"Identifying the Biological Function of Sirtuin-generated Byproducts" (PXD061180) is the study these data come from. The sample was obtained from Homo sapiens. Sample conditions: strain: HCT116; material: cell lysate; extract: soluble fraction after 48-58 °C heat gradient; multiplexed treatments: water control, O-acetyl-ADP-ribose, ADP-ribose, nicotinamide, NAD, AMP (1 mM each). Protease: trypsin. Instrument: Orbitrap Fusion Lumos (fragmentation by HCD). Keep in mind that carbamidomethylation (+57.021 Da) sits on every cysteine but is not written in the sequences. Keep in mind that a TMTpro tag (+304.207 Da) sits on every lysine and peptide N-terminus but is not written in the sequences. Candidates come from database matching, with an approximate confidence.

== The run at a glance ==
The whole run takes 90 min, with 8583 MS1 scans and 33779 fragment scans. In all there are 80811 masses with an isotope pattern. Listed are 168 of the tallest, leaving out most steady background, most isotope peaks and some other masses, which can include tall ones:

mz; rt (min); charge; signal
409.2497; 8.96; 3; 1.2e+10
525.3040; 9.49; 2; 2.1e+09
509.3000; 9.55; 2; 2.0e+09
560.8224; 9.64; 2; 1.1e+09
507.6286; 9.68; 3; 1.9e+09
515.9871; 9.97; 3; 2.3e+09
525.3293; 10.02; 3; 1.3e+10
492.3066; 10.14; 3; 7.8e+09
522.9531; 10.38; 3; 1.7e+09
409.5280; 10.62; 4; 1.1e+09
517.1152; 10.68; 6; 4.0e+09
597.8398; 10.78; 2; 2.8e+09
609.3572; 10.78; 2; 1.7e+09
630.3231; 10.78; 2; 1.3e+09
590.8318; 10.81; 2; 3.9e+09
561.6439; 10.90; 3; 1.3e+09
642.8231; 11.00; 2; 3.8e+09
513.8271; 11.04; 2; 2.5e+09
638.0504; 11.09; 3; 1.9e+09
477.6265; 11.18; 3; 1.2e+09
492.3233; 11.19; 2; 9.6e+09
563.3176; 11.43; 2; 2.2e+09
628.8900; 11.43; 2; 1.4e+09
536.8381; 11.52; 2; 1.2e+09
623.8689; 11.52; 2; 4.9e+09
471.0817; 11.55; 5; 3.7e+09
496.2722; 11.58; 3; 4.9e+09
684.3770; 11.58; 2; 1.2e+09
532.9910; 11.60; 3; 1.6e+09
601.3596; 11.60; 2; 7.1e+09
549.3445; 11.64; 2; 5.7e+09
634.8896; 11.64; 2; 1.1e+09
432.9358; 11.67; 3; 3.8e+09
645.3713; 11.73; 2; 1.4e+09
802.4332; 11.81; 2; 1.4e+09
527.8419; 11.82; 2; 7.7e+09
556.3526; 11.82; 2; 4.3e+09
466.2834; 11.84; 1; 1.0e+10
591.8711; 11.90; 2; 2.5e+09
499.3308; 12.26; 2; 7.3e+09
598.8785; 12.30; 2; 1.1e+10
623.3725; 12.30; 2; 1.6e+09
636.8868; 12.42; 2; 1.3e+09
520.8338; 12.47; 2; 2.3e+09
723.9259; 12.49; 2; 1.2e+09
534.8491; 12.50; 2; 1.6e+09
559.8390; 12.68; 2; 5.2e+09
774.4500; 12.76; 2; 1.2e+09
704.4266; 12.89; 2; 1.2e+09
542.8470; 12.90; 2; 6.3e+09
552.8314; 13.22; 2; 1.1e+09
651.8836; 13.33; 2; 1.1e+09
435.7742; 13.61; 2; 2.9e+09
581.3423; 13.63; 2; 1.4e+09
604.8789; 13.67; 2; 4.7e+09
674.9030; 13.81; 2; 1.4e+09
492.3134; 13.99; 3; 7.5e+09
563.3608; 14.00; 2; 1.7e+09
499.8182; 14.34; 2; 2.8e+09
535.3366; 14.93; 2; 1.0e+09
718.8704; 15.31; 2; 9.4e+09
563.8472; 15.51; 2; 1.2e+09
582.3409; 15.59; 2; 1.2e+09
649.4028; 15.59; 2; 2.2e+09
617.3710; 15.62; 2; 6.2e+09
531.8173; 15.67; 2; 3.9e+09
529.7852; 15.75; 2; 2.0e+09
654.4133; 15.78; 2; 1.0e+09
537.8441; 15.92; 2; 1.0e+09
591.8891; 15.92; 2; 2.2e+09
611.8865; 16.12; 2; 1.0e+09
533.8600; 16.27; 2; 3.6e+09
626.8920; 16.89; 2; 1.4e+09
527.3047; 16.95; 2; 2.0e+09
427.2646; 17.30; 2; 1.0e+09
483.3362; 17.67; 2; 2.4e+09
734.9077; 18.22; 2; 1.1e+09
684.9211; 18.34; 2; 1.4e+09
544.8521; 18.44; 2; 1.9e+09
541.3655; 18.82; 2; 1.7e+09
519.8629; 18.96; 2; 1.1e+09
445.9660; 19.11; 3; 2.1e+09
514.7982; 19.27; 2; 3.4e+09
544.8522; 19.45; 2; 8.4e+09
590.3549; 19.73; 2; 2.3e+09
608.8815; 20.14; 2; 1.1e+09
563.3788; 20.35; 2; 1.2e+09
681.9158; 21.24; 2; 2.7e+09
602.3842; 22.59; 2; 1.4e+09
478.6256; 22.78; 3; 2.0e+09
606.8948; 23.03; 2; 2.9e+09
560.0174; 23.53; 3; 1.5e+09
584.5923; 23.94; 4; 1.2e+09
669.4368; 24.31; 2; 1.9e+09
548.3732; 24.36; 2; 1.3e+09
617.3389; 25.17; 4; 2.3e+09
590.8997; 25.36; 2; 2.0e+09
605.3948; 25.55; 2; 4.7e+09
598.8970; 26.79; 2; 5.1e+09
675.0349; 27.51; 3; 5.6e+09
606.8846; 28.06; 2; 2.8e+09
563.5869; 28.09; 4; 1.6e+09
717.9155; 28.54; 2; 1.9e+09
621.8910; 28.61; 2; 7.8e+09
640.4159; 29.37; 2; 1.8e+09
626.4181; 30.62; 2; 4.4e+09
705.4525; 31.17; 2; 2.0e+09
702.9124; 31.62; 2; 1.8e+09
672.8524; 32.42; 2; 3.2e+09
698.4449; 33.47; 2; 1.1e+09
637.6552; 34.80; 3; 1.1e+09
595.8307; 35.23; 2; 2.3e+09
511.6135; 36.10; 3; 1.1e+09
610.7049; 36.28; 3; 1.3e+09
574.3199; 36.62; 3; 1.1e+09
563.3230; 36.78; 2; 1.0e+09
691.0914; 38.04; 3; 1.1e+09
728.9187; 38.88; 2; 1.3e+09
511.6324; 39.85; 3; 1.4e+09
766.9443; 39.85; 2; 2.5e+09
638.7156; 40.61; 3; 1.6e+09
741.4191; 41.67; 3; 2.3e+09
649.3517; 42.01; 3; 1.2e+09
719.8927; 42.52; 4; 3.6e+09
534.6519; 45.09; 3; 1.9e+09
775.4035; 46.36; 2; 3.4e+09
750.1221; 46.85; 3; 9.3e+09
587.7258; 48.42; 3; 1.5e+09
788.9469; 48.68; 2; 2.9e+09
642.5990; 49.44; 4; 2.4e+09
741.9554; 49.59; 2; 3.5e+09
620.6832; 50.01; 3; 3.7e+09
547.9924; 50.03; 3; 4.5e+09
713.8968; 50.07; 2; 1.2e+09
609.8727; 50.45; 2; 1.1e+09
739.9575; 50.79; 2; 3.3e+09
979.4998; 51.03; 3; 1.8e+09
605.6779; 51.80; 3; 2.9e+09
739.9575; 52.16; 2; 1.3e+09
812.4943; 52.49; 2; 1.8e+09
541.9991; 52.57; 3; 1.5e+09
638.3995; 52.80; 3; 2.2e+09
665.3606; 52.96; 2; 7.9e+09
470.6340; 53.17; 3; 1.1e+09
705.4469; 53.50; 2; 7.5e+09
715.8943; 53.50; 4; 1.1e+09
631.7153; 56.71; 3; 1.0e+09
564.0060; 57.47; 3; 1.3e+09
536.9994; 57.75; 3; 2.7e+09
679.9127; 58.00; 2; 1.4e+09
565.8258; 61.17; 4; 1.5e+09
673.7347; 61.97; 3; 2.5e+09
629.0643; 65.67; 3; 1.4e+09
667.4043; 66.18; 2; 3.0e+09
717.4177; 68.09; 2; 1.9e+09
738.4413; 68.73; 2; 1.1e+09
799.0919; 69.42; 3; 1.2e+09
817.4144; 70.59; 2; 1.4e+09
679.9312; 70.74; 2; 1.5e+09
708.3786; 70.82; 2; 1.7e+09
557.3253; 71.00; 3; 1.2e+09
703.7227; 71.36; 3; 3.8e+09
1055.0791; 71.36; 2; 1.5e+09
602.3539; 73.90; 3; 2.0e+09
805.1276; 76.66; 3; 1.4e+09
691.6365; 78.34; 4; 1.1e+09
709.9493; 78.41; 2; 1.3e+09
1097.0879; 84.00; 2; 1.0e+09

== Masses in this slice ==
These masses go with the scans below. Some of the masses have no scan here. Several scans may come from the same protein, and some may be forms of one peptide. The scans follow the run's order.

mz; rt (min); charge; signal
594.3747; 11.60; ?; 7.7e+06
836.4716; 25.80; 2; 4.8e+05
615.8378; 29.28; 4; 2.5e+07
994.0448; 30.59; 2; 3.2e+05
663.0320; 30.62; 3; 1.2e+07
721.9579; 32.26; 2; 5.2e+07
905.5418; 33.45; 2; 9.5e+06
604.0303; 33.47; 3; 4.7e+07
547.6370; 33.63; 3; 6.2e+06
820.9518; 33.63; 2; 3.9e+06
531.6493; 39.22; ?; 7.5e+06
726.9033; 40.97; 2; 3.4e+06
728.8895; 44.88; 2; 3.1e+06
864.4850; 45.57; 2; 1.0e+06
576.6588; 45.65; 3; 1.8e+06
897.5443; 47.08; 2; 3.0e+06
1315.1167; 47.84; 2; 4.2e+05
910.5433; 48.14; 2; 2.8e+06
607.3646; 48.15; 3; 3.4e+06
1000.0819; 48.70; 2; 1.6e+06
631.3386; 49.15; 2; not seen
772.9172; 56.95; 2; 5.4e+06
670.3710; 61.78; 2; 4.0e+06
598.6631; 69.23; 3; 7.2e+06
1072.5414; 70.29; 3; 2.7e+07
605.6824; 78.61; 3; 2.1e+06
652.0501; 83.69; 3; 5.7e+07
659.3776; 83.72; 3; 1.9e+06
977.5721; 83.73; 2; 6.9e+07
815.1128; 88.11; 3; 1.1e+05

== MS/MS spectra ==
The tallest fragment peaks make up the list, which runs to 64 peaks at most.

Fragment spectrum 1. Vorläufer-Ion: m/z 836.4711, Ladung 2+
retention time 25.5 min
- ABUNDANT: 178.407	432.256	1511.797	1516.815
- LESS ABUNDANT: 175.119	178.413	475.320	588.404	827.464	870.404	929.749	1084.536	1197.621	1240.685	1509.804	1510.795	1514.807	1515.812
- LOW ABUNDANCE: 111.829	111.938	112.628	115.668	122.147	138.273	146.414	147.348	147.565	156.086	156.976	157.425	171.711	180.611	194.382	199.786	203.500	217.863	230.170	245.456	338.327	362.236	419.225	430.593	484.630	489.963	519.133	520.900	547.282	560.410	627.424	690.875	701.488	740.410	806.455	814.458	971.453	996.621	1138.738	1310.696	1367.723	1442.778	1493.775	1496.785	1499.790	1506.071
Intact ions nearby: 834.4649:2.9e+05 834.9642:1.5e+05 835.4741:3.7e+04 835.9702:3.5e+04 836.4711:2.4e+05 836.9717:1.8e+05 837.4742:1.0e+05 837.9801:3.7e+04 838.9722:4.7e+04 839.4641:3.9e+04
Best candidate: GLLLTGHEDGTVR, almost certain
Peaks accounted for:
175.119 y_1
362.236 b_1
432.256 y_4
475.320 b_2
547.282 y_5
560.410 a_3
588.404 b_3
690.875 b_11-H2O++
701.488 b_4
740.410 b_12-H2O++
827.464 precursor-H2O++
870.404 y_8
971.453 y_9
996.621 b_7
1084.536 y_10
1197.621 y_11
1240.685 b_9
1310.696 y_12

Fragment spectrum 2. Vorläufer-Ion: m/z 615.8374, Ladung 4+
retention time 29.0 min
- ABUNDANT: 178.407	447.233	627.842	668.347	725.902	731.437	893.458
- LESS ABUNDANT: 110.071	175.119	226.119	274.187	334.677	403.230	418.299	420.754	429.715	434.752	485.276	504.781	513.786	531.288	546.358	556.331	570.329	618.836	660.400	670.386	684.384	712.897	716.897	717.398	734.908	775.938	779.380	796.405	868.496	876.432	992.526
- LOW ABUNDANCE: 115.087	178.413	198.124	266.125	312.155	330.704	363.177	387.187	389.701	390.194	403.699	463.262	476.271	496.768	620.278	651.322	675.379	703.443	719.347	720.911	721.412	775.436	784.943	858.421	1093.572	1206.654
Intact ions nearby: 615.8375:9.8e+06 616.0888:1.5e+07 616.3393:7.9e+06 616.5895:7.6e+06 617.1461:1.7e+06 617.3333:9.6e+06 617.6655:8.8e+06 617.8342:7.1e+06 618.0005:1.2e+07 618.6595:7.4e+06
Best candidate: LQNAHTGLDLTVPQHQEVR, almost certain
Peaks accounted for:
110.071 immonium H
175.119 y_1
198.124 internal PQ-CO
226.119 internal PQ
266.125 internal QH
274.187 y_2
334.677 y_5++
363.177 internal PQH
387.187 internal TGLD
389.701 y_6-H2O++
390.194 y_6-NH3++
403.230 y_3
418.299 b_1
434.752 b_5++
447.233 y_7++
476.271 b_6-H2O++
485.276 b_6++
496.768 y_8++
504.781 b_7-H2O++
513.786 b_7++
531.288 y_4
546.358 b_2
570.329 b_8++
618.836 b_9-H2O++
620.278 internal PQHQE
627.842 b_9++
651.322 y_5-NH3
660.400 b_3
668.347 y_5
675.379 b_10-H2O++
684.384 b_10++
703.443 a_4
719.347 internal PQHQEV
725.902 b_11-H2O++
731.437 b_4
734.908 b_11++
775.436 b_12-H2O++
775.938 b_12-H2O++ isotope
779.380 y_6-NH3
796.405 y_6
868.496 b_5
876.432 y_7-NH3
893.458 y_7
992.526 y_8
1093.572 y_9
1206.654 y_10

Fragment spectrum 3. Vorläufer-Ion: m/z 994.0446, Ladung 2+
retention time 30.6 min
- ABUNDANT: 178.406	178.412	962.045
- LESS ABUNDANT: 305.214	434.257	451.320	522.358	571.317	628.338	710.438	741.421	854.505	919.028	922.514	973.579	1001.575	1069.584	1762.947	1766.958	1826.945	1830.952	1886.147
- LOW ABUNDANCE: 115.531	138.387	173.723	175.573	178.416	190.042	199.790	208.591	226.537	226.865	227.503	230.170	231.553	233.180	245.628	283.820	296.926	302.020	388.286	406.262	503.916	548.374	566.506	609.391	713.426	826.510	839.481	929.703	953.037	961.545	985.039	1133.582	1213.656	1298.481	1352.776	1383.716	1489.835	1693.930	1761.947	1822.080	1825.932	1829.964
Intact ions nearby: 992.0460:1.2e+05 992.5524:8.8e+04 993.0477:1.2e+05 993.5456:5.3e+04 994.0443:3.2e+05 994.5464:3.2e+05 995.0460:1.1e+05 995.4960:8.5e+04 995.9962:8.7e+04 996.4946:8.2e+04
Best candidate: EHGLIFM(+15.99)ETSAK, almost certain
Peaks accounted for:
305.214 whole tag
406.262 a_1
434.257 b_1
451.320 y_1
522.358 y_2
571.317 b_2
609.391 y_3
628.338 b_3
710.438 y_4
713.426 a_4
741.421 b_4
826.510 a_5
839.481 y_5
854.505 b_5
922.514 y_6-CH4SO
962.045 precursor-CH4SO++
973.579 a_6
985.039 precursor-H2O++
1001.575 b_6
1069.584 y_7-CH4SO
1133.582 y_7
1213.656 b_8-CH4SO
1352.776 y_10-CH4SO
1489.835 y_11-CH4SO

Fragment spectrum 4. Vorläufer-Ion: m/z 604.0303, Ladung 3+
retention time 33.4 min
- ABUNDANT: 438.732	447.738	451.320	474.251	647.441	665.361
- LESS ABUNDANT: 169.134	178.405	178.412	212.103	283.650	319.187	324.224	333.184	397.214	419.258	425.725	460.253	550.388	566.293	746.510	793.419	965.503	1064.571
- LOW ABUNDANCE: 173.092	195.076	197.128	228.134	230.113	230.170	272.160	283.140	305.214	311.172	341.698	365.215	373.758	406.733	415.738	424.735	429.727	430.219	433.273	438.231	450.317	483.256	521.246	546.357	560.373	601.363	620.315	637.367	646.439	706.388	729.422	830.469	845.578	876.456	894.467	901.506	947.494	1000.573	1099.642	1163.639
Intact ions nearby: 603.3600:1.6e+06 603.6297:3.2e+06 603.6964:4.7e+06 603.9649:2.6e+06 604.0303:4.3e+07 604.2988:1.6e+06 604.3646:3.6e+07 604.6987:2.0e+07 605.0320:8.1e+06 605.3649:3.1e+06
Best candidate: NM(+15.99)VQTAVVPVK, almost certain
Peaks accounted for:
169.134 internal VP-CO
173.092 internal TA
197.128 internal VP
212.103 internal QT-H2O
228.134 internal VQ
230.113 internal QT
272.160 internal TAV
305.214 whole tag
324.224 y_3++
373.758 y_4++
419.258 b_1
451.320 y_1
550.388 y_2
566.293 b_2
601.363 b_3-CH4SO
637.367 a_3
647.441 y_3
665.361 b_3
729.422 b_4-CH4SO
746.510 y_4
793.419 b_4
830.469 b_5-CH4SO
845.578 y_5
876.456 b_5-H2O
894.467 b_5
901.506 b_6-CH4SO
947.494 b_6-H2O
965.503 b_6
1000.573 b_7-CH4SO
1064.571 b_7
1099.642 b_8-CH4SO
1163.639 b_8

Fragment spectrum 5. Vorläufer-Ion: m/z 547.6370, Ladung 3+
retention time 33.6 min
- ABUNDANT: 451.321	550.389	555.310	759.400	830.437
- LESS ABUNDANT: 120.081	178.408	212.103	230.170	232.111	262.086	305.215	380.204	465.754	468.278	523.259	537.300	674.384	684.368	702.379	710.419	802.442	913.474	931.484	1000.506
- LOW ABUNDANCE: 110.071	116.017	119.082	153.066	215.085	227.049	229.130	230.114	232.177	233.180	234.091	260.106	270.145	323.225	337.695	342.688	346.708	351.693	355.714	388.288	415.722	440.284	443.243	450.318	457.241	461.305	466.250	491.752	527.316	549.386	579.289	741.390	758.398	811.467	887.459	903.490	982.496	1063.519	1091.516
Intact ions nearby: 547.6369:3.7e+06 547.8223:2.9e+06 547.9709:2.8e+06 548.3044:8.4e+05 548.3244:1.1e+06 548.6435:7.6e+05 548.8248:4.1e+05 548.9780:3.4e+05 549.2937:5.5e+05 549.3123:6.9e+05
Best candidate: YSFGATCVK, almost certain
Peaks accounted for:
120.081 immonium F
212.103 internal GAT-H2O
230.114 internal GAT
232.111 internal CV-CO
234.091 internal TC-CO
260.106 internal CV
262.086 internal TC
305.215 whole tag
355.714 y_3++
440.284 a_1
451.321 y_1
468.278 b_1
527.316 a_2
537.300 b_2-H2O
550.389 y_2
555.310 b_2
674.384 a_3
684.368 b_3-H2O
702.379 b_3
710.419 y_3
741.390 b_4-H2O
759.400 b_4
802.442 a_5
811.467 y_4
830.437 b_5
903.490 a_6
913.474 b_6-H2O
931.484 b_6
1063.519 a_7
1091.516 b_7

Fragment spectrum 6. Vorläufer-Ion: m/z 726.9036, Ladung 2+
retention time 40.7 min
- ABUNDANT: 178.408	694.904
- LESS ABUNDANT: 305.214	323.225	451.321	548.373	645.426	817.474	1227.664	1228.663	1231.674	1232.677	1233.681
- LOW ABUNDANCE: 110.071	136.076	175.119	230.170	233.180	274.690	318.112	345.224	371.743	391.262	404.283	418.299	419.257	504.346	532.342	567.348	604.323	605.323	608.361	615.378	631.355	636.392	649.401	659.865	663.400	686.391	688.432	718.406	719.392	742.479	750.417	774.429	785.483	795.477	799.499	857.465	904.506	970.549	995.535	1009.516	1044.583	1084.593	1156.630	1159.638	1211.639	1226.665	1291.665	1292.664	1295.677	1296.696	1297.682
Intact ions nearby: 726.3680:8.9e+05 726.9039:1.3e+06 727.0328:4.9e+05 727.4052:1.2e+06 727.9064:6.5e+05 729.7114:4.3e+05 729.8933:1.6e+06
Best candidate: NLM(+15.99)AVCVLGR, highly likely
Peaks accounted for:
175.119 y_1
305.214 whole tag
345.224 y_3
391.262 a_1
419.257 b_1
504.346 a_2
532.342 b_2
604.323 y_5
615.378 b_3-CH4SO
694.904 precursor-CH4SO++
750.417 b_4
774.429 y_7
785.483 b_5-CH4SO
857.465 y_8-CH4SO
970.549 y_9-CH4SO
1009.516 b_6
1044.583 b_7-CH4SO

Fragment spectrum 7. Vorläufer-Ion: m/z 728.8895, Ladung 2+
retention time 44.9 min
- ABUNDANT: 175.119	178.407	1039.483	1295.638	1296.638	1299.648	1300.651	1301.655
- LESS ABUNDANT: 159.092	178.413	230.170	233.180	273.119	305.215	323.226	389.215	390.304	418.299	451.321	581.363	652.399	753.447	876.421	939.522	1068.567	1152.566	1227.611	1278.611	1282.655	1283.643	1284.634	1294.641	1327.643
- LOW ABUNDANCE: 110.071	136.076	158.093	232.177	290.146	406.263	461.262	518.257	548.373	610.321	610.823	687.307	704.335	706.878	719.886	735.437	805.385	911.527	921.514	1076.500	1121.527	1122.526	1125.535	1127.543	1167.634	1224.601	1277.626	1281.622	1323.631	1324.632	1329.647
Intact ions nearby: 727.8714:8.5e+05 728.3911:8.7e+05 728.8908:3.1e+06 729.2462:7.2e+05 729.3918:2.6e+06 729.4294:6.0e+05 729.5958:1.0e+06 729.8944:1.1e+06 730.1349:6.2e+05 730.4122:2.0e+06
Best candidate: LYATWEVDR, almost certain
Peaks accounted for:
136.076 immonium Y
158.093 y_1-NH3
159.092 immonium W
175.119 y_1
273.119 y_2-NH3
290.146 y_2
305.215 whole tag
389.215 y_3
390.304 a_1
418.299 b_1
518.257 y_4
581.363 b_2
652.399 b_3
687.307 y_5-NH3
704.335 y_5
719.886 precursor-H2O++
735.437 b_4-H2O
753.447 b_4
805.385 y_6
876.421 y_7
911.527 a_5
921.514 b_5-H2O
939.522 b_5
1039.483 y_8
1068.567 b_6
1167.634 b_7
1282.655 b_8

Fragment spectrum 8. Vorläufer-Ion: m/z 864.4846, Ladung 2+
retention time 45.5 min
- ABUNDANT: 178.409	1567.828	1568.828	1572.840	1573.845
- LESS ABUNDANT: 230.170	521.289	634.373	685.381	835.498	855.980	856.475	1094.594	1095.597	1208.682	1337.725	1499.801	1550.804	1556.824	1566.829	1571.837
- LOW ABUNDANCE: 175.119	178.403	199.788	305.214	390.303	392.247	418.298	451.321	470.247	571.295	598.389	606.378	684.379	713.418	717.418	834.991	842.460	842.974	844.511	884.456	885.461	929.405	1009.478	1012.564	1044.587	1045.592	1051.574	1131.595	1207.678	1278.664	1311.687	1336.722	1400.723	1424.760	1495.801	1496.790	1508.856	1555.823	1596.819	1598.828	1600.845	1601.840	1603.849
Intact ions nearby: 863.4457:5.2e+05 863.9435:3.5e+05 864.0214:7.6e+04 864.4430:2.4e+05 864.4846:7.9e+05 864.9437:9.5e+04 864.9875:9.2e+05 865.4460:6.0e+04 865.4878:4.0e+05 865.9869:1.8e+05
Best candidate: SELPIAELTGHTR, almost certain
Peaks accounted for:
175.119 y_1
305.214 whole tag
392.247 b_1
470.247 y_4
521.289 b_2
571.295 y_5
606.378 a_3
634.373 b_3
684.379 y_6
713.418 b_4-H2O
844.511 b_5
884.456 y_8
885.461 y_8 isotope
1044.587 b_7
1094.594 y_10
1207.678 y_11
1336.722 y_12
Further peaks fit a co-eluting peptide: LGQNGIEDFK, 2+, precursor 864.99. Ions: y_1 451.321, y_2 598.389, b_4 717.418, y_4 842.460, y_6 1012.564, b_8 1131.595, b_9 1278.664, y_9 1311.687

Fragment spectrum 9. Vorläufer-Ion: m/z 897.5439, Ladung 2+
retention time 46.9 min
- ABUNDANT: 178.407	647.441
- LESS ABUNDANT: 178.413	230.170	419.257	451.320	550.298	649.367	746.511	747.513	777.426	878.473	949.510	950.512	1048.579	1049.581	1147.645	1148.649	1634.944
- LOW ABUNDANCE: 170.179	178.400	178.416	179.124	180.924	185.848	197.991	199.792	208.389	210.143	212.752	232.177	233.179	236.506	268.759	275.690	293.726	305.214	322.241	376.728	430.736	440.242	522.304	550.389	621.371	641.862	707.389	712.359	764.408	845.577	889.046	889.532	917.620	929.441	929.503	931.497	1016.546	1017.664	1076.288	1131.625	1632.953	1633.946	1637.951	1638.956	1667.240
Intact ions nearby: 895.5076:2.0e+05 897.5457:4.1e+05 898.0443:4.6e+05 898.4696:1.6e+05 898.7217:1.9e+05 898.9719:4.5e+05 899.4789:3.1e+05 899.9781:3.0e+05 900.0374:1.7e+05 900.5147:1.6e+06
Against scan 4, this peptide measures about 16.00 Da lighter. Shared peaks include scan 4's b_1, y_1, y_2, y_3, y_4 and y_5. Moved by the same mass: that scan's b_2 to 550.298, b_3 to 649.367, b_4 to 777.426, b_5 to 878.473, b_6 to 949.510.
Best candidate: NMVQTAVVPVK, almost certain
Peaks accounted for:
305.214 whole tag
419.257 b_1
451.320 y_1
522.304 a_2
550.298 b_2
550.389 y_2
621.371 a_3
647.441 y_3
649.367 b_3
746.511 y_4
777.426 b_4
845.577 y_5
878.473 b_5
931.497 b_6-H2O
949.510 b_6
950.512 b_6 isotope
1017.664 y_7
1048.579 b_7
1147.645 b_8

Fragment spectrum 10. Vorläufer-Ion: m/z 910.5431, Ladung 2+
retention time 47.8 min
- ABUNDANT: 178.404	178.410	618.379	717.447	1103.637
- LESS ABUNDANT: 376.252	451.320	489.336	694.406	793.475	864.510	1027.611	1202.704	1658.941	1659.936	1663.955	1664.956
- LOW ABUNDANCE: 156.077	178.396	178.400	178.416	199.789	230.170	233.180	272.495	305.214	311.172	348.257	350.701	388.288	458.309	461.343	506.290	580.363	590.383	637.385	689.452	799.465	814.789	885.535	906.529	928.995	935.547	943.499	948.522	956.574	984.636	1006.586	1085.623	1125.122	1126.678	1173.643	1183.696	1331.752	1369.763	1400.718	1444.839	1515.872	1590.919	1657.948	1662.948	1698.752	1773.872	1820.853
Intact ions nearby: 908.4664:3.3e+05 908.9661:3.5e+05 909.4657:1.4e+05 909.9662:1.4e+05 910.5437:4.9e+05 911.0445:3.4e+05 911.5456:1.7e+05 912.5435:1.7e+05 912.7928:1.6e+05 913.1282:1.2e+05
Best candidate: ALEVPAAAVGGEK, almost certain
Peaks accounted for:
305.214 whole tag
311.172 internal PAAA
348.257 a_1
376.252 b_1
451.320 y_1
461.343 a_2
489.336 b_2
580.363 y_2
590.383 a_3
618.379 b_3
637.385 y_3
689.452 a_4
694.406 y_4
717.447 b_4
793.475 y_5
864.510 y_6
885.535 b_6
935.547 y_7
956.574 b_7
1006.586 y_8
1027.611 b_8
1085.623 y_9-H2O
1103.637 y_9
1126.678 b_9
1183.696 b_10
1202.704 y_10
1331.752 y_11
1369.763 b_12
1444.839 y_12

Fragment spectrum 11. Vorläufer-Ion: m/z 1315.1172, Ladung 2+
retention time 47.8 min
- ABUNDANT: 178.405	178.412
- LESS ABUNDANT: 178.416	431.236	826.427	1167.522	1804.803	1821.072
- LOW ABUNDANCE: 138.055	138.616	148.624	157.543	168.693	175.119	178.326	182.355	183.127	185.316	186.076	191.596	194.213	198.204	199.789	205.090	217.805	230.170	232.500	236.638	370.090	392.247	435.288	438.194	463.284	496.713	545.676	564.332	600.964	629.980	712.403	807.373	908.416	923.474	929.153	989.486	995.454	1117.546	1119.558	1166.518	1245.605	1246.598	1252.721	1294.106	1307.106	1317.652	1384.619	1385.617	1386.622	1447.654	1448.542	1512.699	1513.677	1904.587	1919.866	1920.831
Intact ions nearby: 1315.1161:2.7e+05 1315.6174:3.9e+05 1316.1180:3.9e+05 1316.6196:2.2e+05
Best candidate: SATFDYQQAFGNSTGGFDGQAR, almost certain
Peaks accounted for:
175.119 y_1
392.247 b_1
431.236 y_4
435.288 a_2
463.284 b_2
564.332 b_3
807.373 y_8
826.427 b_5
908.416 y_9
989.486 b_6
995.454 y_10
1117.546 b_7
1166.518 y_12
1245.605 b_8
1246.598 b_8 isotope
1384.619 y_14
1385.617 y_14 isotope
1386.622 y_14 2nd isotope
1919.866 b_16-NH3

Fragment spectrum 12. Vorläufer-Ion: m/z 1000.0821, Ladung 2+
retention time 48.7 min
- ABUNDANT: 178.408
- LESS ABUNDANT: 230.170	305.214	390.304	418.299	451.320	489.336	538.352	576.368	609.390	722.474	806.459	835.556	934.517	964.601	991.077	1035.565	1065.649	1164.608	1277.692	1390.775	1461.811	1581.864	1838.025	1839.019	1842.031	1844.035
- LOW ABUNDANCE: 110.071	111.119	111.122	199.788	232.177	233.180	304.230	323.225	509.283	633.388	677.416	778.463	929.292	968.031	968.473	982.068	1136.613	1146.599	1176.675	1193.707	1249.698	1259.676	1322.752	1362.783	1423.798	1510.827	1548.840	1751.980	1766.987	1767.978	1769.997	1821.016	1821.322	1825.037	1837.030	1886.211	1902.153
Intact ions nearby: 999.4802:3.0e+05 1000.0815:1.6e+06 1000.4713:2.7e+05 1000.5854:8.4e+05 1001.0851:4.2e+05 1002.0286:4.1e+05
Best candidate: LASTEQTELLASK, almost certain
Peaks accounted for:
305.214 whole tag
390.304 a_1
418.299 b_1
451.320 y_1
489.336 b_2
538.352 y_2
576.368 b_3
609.390 y_3
677.416 b_4
722.474 y_4
778.463 a_5
806.459 b_5
835.556 y_5
934.517 b_6
964.601 y_6
991.077 precursor-H2O++
1035.565 b_7
1065.649 y_7
1136.613 a_8
1146.599 b_8-H2O
1164.608 b_8
1176.675 y_8-NH3
1193.707 y_8
1249.698 a_9
1259.676 b_9-H2O
1277.692 b_9
1322.752 y_9
1362.783 a_10
1390.775 b_10
1423.798 y_10
1461.811 b_11
1510.827 y_11
1548.840 b_12
1581.864 y_12

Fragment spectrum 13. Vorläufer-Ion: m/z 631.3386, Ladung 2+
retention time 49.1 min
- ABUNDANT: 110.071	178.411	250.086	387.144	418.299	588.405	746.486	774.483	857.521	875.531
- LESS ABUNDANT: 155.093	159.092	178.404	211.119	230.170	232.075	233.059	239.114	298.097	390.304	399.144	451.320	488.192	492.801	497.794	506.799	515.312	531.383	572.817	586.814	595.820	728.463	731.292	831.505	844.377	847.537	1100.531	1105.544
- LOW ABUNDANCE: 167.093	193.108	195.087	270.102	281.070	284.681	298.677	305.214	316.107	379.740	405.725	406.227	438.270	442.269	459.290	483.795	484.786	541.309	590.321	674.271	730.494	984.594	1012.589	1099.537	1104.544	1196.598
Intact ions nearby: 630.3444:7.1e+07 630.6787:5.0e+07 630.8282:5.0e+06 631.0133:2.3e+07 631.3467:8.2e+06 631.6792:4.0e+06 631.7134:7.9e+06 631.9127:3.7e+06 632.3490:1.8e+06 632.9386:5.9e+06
Best candidate: LLGWTHCA, almost certain
Peaks accounted for:
110.071 immonium H
159.092 immonium W
211.119 internal TH-CO
232.075 y_2-H2O
239.114 internal TH
250.086 y_2
270.102 internal HC-CO
298.097 internal HC
305.214 whole tag
387.144 y_3
390.304 a_1
399.144 internal THC
418.299 b_1
488.192 y_4
497.794 b_6-H2O++
506.799 b_6++
531.383 b_2
586.814 b_7++
588.405 b_3
674.271 y_5
731.292 y_6
746.486 a_4
774.483 b_4
844.377 y_7
847.537 a_5
857.521 b_5-H2O
875.531 b_5
984.594 a_6
1012.589 b_6

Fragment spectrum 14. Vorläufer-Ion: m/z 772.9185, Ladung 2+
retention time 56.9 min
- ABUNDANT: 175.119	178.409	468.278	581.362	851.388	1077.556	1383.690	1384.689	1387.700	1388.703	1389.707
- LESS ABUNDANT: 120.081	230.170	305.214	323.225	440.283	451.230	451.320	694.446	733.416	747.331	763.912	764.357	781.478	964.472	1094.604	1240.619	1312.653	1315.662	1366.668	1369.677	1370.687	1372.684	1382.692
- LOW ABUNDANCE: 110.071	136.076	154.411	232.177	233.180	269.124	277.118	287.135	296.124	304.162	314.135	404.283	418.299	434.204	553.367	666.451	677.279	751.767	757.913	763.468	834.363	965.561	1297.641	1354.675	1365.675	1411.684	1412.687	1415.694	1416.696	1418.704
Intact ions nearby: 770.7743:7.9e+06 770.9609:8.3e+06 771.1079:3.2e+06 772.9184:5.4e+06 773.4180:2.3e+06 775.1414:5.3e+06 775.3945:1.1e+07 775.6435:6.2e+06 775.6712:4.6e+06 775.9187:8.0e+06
Best candidate: YLISPSEFER, almost certain
Peaks accounted for:
120.081 immonium F
136.076 immonium Y
175.119 y_1
287.135 y_2-NH3
296.124 internal PSE-H2O
304.162 y_2
305.214 whole tag
314.135 internal PSE
434.204 y_3-NH3
440.283 a_1
451.230 y_3
468.278 b_1
553.367 a_2
581.362 b_2
666.451 a_3
694.446 b_3
747.331 y_6-NH3
763.468 b_4-H2O
763.912 precursor-H2O++
764.357 y_6
781.478 b_4
834.363 y_7-NH3
851.388 y_7
964.472 y_8
965.561 b_6
1077.556 y_9
1094.604 b_7

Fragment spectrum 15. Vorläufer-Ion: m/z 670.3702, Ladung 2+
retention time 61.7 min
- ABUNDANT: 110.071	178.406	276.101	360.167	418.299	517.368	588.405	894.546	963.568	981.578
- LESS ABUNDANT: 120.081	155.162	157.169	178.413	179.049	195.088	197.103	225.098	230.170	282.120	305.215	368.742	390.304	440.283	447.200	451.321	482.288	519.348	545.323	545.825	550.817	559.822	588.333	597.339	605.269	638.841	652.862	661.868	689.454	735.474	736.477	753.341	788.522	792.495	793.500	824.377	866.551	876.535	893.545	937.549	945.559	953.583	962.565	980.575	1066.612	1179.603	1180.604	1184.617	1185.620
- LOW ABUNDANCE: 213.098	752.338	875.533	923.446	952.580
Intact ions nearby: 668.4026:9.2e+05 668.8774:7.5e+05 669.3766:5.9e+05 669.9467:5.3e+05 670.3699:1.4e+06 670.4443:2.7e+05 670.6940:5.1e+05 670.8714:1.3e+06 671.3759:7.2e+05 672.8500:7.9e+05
Best candidate: LVAFGTSHGF, almost certain
Peaks accounted for:
110.071 immonium H
120.081 immonium F
282.120 internal SHG
305.215 whole tag
360.167 y_3
390.304 a_1
418.299 b_1
447.200 y_4
517.368 b_2
588.405 b_3
605.269 y_6
735.474 b_4
752.338 y_7
792.495 b_5
875.533 b_6-H2O
893.545 b_6
952.580 a_7
962.565 b_7-H2O
980.575 b_7

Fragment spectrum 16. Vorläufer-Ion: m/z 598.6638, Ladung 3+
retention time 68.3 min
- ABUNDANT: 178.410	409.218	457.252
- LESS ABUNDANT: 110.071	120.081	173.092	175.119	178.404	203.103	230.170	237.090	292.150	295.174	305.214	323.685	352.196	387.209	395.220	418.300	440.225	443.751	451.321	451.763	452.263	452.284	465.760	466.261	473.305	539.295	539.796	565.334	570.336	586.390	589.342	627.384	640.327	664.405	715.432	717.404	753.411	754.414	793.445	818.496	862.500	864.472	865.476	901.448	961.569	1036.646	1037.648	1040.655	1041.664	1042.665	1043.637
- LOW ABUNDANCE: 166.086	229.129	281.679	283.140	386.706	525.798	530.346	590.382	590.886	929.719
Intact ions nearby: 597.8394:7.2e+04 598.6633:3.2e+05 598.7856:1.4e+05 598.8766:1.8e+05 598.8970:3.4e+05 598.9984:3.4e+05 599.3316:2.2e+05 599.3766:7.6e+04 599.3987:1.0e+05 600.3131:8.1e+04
Best candidate: FHGGNLFFLPGGAR, almost certain
Peaks accounted for:
110.071 immonium H
120.081 immonium F
175.119 y_1
229.129 y_5++
283.140 internal PGGA
295.174 b_2++
305.214 whole tag
323.685 b_3++
352.196 b_4++
409.218 b_5++
440.225 y_5-NH3
452.284 b_1
457.252 y_5
465.760 b_6++
539.295 b_7++
539.796 b_7++ isotope
570.336 y_6
589.342 b_2
717.404 y_7
864.472 y_8
865.476 y_8 isotope

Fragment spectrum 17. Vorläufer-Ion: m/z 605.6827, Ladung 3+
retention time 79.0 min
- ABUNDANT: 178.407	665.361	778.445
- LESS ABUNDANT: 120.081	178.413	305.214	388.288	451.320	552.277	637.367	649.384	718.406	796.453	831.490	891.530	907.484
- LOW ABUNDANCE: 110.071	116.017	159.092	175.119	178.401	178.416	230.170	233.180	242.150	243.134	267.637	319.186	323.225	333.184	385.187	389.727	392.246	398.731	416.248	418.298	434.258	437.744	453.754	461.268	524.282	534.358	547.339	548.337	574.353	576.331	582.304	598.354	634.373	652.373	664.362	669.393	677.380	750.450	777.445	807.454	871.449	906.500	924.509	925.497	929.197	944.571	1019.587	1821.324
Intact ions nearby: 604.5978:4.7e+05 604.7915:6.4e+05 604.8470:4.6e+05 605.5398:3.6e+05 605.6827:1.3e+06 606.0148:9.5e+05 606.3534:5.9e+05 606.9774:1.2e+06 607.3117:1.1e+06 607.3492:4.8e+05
Best candidate: SCLLLQFTD(-18.01)K, more likely than not / SCLLLQFT(-18.01)DK, less likely
The fragments leave the site open.
Peaks accounted for (first sequence):
120.081 immonium F
242.150 internal LQ
305.214 whole tag
389.727 y_4-H2O++
392.246 b_1
398.731 y_4++
451.320 y_1
453.754 y_5-H2O++
524.282 a_2
548.337 y_2
552.277 b_2
637.367 a_3
649.384 y_3
665.361 b_3
750.450 a_4
778.445 b_4
796.453 y_4
891.530 b_5
906.500 y_5-H2O
907.484 y_5-NH3
924.509 y_5
1019.587 b_6

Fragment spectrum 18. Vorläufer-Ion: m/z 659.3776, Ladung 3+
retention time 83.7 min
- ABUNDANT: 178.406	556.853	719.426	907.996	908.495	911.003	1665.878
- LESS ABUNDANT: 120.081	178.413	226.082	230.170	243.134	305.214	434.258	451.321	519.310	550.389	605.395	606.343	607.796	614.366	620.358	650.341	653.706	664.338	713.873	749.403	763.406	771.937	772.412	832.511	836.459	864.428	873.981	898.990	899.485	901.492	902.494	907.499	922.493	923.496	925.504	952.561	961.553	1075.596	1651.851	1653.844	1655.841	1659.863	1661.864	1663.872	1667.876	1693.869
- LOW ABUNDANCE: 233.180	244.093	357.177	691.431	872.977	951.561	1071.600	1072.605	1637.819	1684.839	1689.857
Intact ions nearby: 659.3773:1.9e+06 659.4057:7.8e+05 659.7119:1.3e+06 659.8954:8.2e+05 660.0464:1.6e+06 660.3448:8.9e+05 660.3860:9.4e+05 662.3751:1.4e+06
Best candidate: no reliable match

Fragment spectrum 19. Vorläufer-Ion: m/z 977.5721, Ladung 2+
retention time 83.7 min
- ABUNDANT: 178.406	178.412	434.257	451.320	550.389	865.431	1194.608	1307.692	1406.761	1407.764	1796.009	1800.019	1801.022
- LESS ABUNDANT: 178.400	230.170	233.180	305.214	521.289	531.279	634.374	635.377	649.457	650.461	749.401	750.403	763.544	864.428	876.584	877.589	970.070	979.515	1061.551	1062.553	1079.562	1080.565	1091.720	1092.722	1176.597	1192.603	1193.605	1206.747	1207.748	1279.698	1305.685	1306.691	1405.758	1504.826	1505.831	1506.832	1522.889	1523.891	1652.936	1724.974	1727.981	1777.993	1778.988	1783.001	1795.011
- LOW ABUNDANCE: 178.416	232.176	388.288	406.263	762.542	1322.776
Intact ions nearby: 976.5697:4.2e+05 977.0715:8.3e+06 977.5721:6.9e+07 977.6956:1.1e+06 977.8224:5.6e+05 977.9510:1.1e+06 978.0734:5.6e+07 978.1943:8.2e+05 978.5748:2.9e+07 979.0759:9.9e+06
Best candidate: ESLDDLTNLVVK, almost certain
Peaks accounted for:
305.214 whole tag
406.263 a_1
434.257 b_1
451.320 y_1
521.289 b_2
550.389 y_2
634.374 b_3
649.457 y_3
749.401 b_4
762.542 y_4
864.428 b_5
876.584 y_5
1192.603 b_8
1305.685 b_9

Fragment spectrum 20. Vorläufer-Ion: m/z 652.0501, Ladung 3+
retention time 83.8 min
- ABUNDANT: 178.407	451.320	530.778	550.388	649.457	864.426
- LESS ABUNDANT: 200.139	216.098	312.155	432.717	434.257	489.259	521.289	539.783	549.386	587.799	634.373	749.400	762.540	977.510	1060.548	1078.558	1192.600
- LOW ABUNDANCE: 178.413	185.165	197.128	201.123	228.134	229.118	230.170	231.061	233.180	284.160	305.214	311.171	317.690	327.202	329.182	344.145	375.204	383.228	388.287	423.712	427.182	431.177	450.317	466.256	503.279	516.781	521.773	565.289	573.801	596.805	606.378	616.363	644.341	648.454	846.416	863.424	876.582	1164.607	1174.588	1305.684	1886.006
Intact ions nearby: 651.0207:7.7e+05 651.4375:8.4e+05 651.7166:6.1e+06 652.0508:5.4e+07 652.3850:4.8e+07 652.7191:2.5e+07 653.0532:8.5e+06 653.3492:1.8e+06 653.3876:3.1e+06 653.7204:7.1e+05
Same neutral mass as scan 19, at another charge and at about the same time. Recurring here: scan 19's b_5, b_8, b_9, y_1, y_2, y_3, y_4 and y_5.
Best candidate: ESLDDLTNLVVK, almost certain
Peaks accounted for:
200.139 internal NL-CO
201.123 internal SL
216.098 internal TN
228.134 internal NL
229.118 internal LD
231.061 internal DD
305.214 whole tag
311.171 internal LTN-H2O
327.202 internal NLV
329.182 internal LTN
344.145 internal LDD
431.177 internal SLDD
434.257 b_1
451.320 y_1
503.279 b_2-H2O
521.289 b_2
550.388 y_2
606.378 a_3
616.363 b_3-H2O
634.373 b_3
649.457 y_3
749.400 b_4
762.540 y_4
846.416 b_5-H2O
864.426 b_5
876.582 y_5
977.510 b_6
1060.548 b_7-H2O
1078.558 b_7
1164.607 a_8
1174.588 b_8-H2O
1192.600 b_8
1305.684 b_9

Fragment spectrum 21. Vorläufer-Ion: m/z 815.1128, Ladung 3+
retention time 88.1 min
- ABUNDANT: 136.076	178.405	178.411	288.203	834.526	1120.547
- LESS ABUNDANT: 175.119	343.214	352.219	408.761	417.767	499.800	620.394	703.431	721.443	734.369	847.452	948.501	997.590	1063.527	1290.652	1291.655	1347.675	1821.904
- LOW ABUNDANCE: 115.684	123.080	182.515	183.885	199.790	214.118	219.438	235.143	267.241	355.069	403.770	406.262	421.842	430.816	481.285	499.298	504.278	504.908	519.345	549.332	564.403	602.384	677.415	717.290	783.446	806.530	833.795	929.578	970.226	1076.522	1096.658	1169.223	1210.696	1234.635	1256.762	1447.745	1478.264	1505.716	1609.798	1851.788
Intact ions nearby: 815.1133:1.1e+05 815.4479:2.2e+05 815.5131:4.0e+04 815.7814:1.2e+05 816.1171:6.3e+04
Best candidate: TITTLYVGGLGDTITETDLR, almost certain
Peaks accounted for:
136.076 immonium Y
175.119 y_1
214.118 internal VGG
288.203 y_2
406.262 b_1
504.278 y_4
519.345 b_2
602.384 b_3-H2O
620.394 b_3
703.431 b_4-H2O
721.443 b_4
734.369 y_6
806.530 a_5
834.526 b_5
847.452 y_7
948.501 y_8
997.590 b_6
1063.527 y_9
1096.658 b_7
1120.547 y_10
1210.696 b_9
1290.652 y_12
1291.655 y_12 isotope
1347.675 y_13
1609.798 y_15

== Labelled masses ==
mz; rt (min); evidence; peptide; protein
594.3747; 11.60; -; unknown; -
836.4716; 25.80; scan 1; GLLLTGHEDGTVR; LLGL1
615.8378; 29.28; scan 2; LQNAHTGLDLTVPQHQEVR; HS1BP3
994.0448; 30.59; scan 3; EHGLIFM(+15.99)ETSAK; RAB2A (or a close relative)
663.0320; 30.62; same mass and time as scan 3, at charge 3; EHGLIFM(+15.99)ETSAK; RAB2A (or a close relative)
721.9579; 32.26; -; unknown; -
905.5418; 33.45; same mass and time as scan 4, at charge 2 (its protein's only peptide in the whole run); NM(+15.99)VQTAVVPVK; PPP1R8 (rests on one peptide)
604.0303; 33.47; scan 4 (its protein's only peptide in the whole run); NM(+15.99)VQTAVVPVK; PPP1R8 (rests on one peptide)
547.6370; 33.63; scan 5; YSFGATCVK; EGFR
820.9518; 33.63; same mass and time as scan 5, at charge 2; YSFGATCVK; EGFR
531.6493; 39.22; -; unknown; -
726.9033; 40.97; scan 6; NLM(+15.99)AVCVLGR; IDE
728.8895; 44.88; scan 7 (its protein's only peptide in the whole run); LYATWEVDR; PACS1 (rests on one peptide)
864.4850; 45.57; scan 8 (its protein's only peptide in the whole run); SELPIAELTGHTR; WDR26 (rests on one peptide)
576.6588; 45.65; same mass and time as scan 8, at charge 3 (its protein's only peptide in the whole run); SELPIAELTGHTR; WDR26 (rests on one peptide)
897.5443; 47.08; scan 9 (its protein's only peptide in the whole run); NMVQTAVVPVK; PPP1R8 (rests on one peptide)
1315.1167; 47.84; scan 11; SATFDYQQAFGNSTGGFDGQAR; RBM14
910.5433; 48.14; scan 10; ALEVPAAAVGGEK; LLGL1
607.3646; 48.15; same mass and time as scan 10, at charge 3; ALEVPAAAVGGEK; LLGL1
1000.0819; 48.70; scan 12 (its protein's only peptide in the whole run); LASTEQTELLASK; CDK5RAP2 (rests on one peptide)
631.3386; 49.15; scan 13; LLGWTHCA; TPP2
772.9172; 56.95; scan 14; YLISPSEFER; LLGL1 (or a close relative)
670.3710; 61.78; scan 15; LVAFGTSHGF; LLGL1 (or a close relative)
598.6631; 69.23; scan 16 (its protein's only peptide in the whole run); FHGGNLFFLPGGAR; GFER (rests on one peptide)
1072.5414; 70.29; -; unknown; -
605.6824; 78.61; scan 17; SCLLLQFTD(-18.01)K (site uncertain); RAB2A (or a close relative)
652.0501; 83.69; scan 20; ESLDDLTNLVVK; IDE
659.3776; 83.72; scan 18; unknown; -
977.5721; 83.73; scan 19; ESLDDLTNLVVK; IDE
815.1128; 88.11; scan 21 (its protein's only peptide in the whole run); TITTLYVGGLGDTITETDLR; RBM22 (rests on one peptide)

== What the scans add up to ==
- Scans 1, 10, 14 and 15: 4 peptides of Lethal(2) giant larvae protein homolog 1 (LLGL1, Q15334). These scans cover residues 446-458, 612-621, 756-768 and 925-934 of its 1064 residues. 2 of the peptides could also come from a close relative.
- Scans 3 and 17: 2 peptides of Ras-related protein Rab-2A (RAB2A, P61019). These scans cover residues 20-29 and 140-151 of its 212 residues. Each could also come from a close relative.
- Scans 6, 19 and 20: 2 peptides of Insulin-degrading enzyme (IDE, P14735). These scans cover residues 252-273 of its 1019 residues.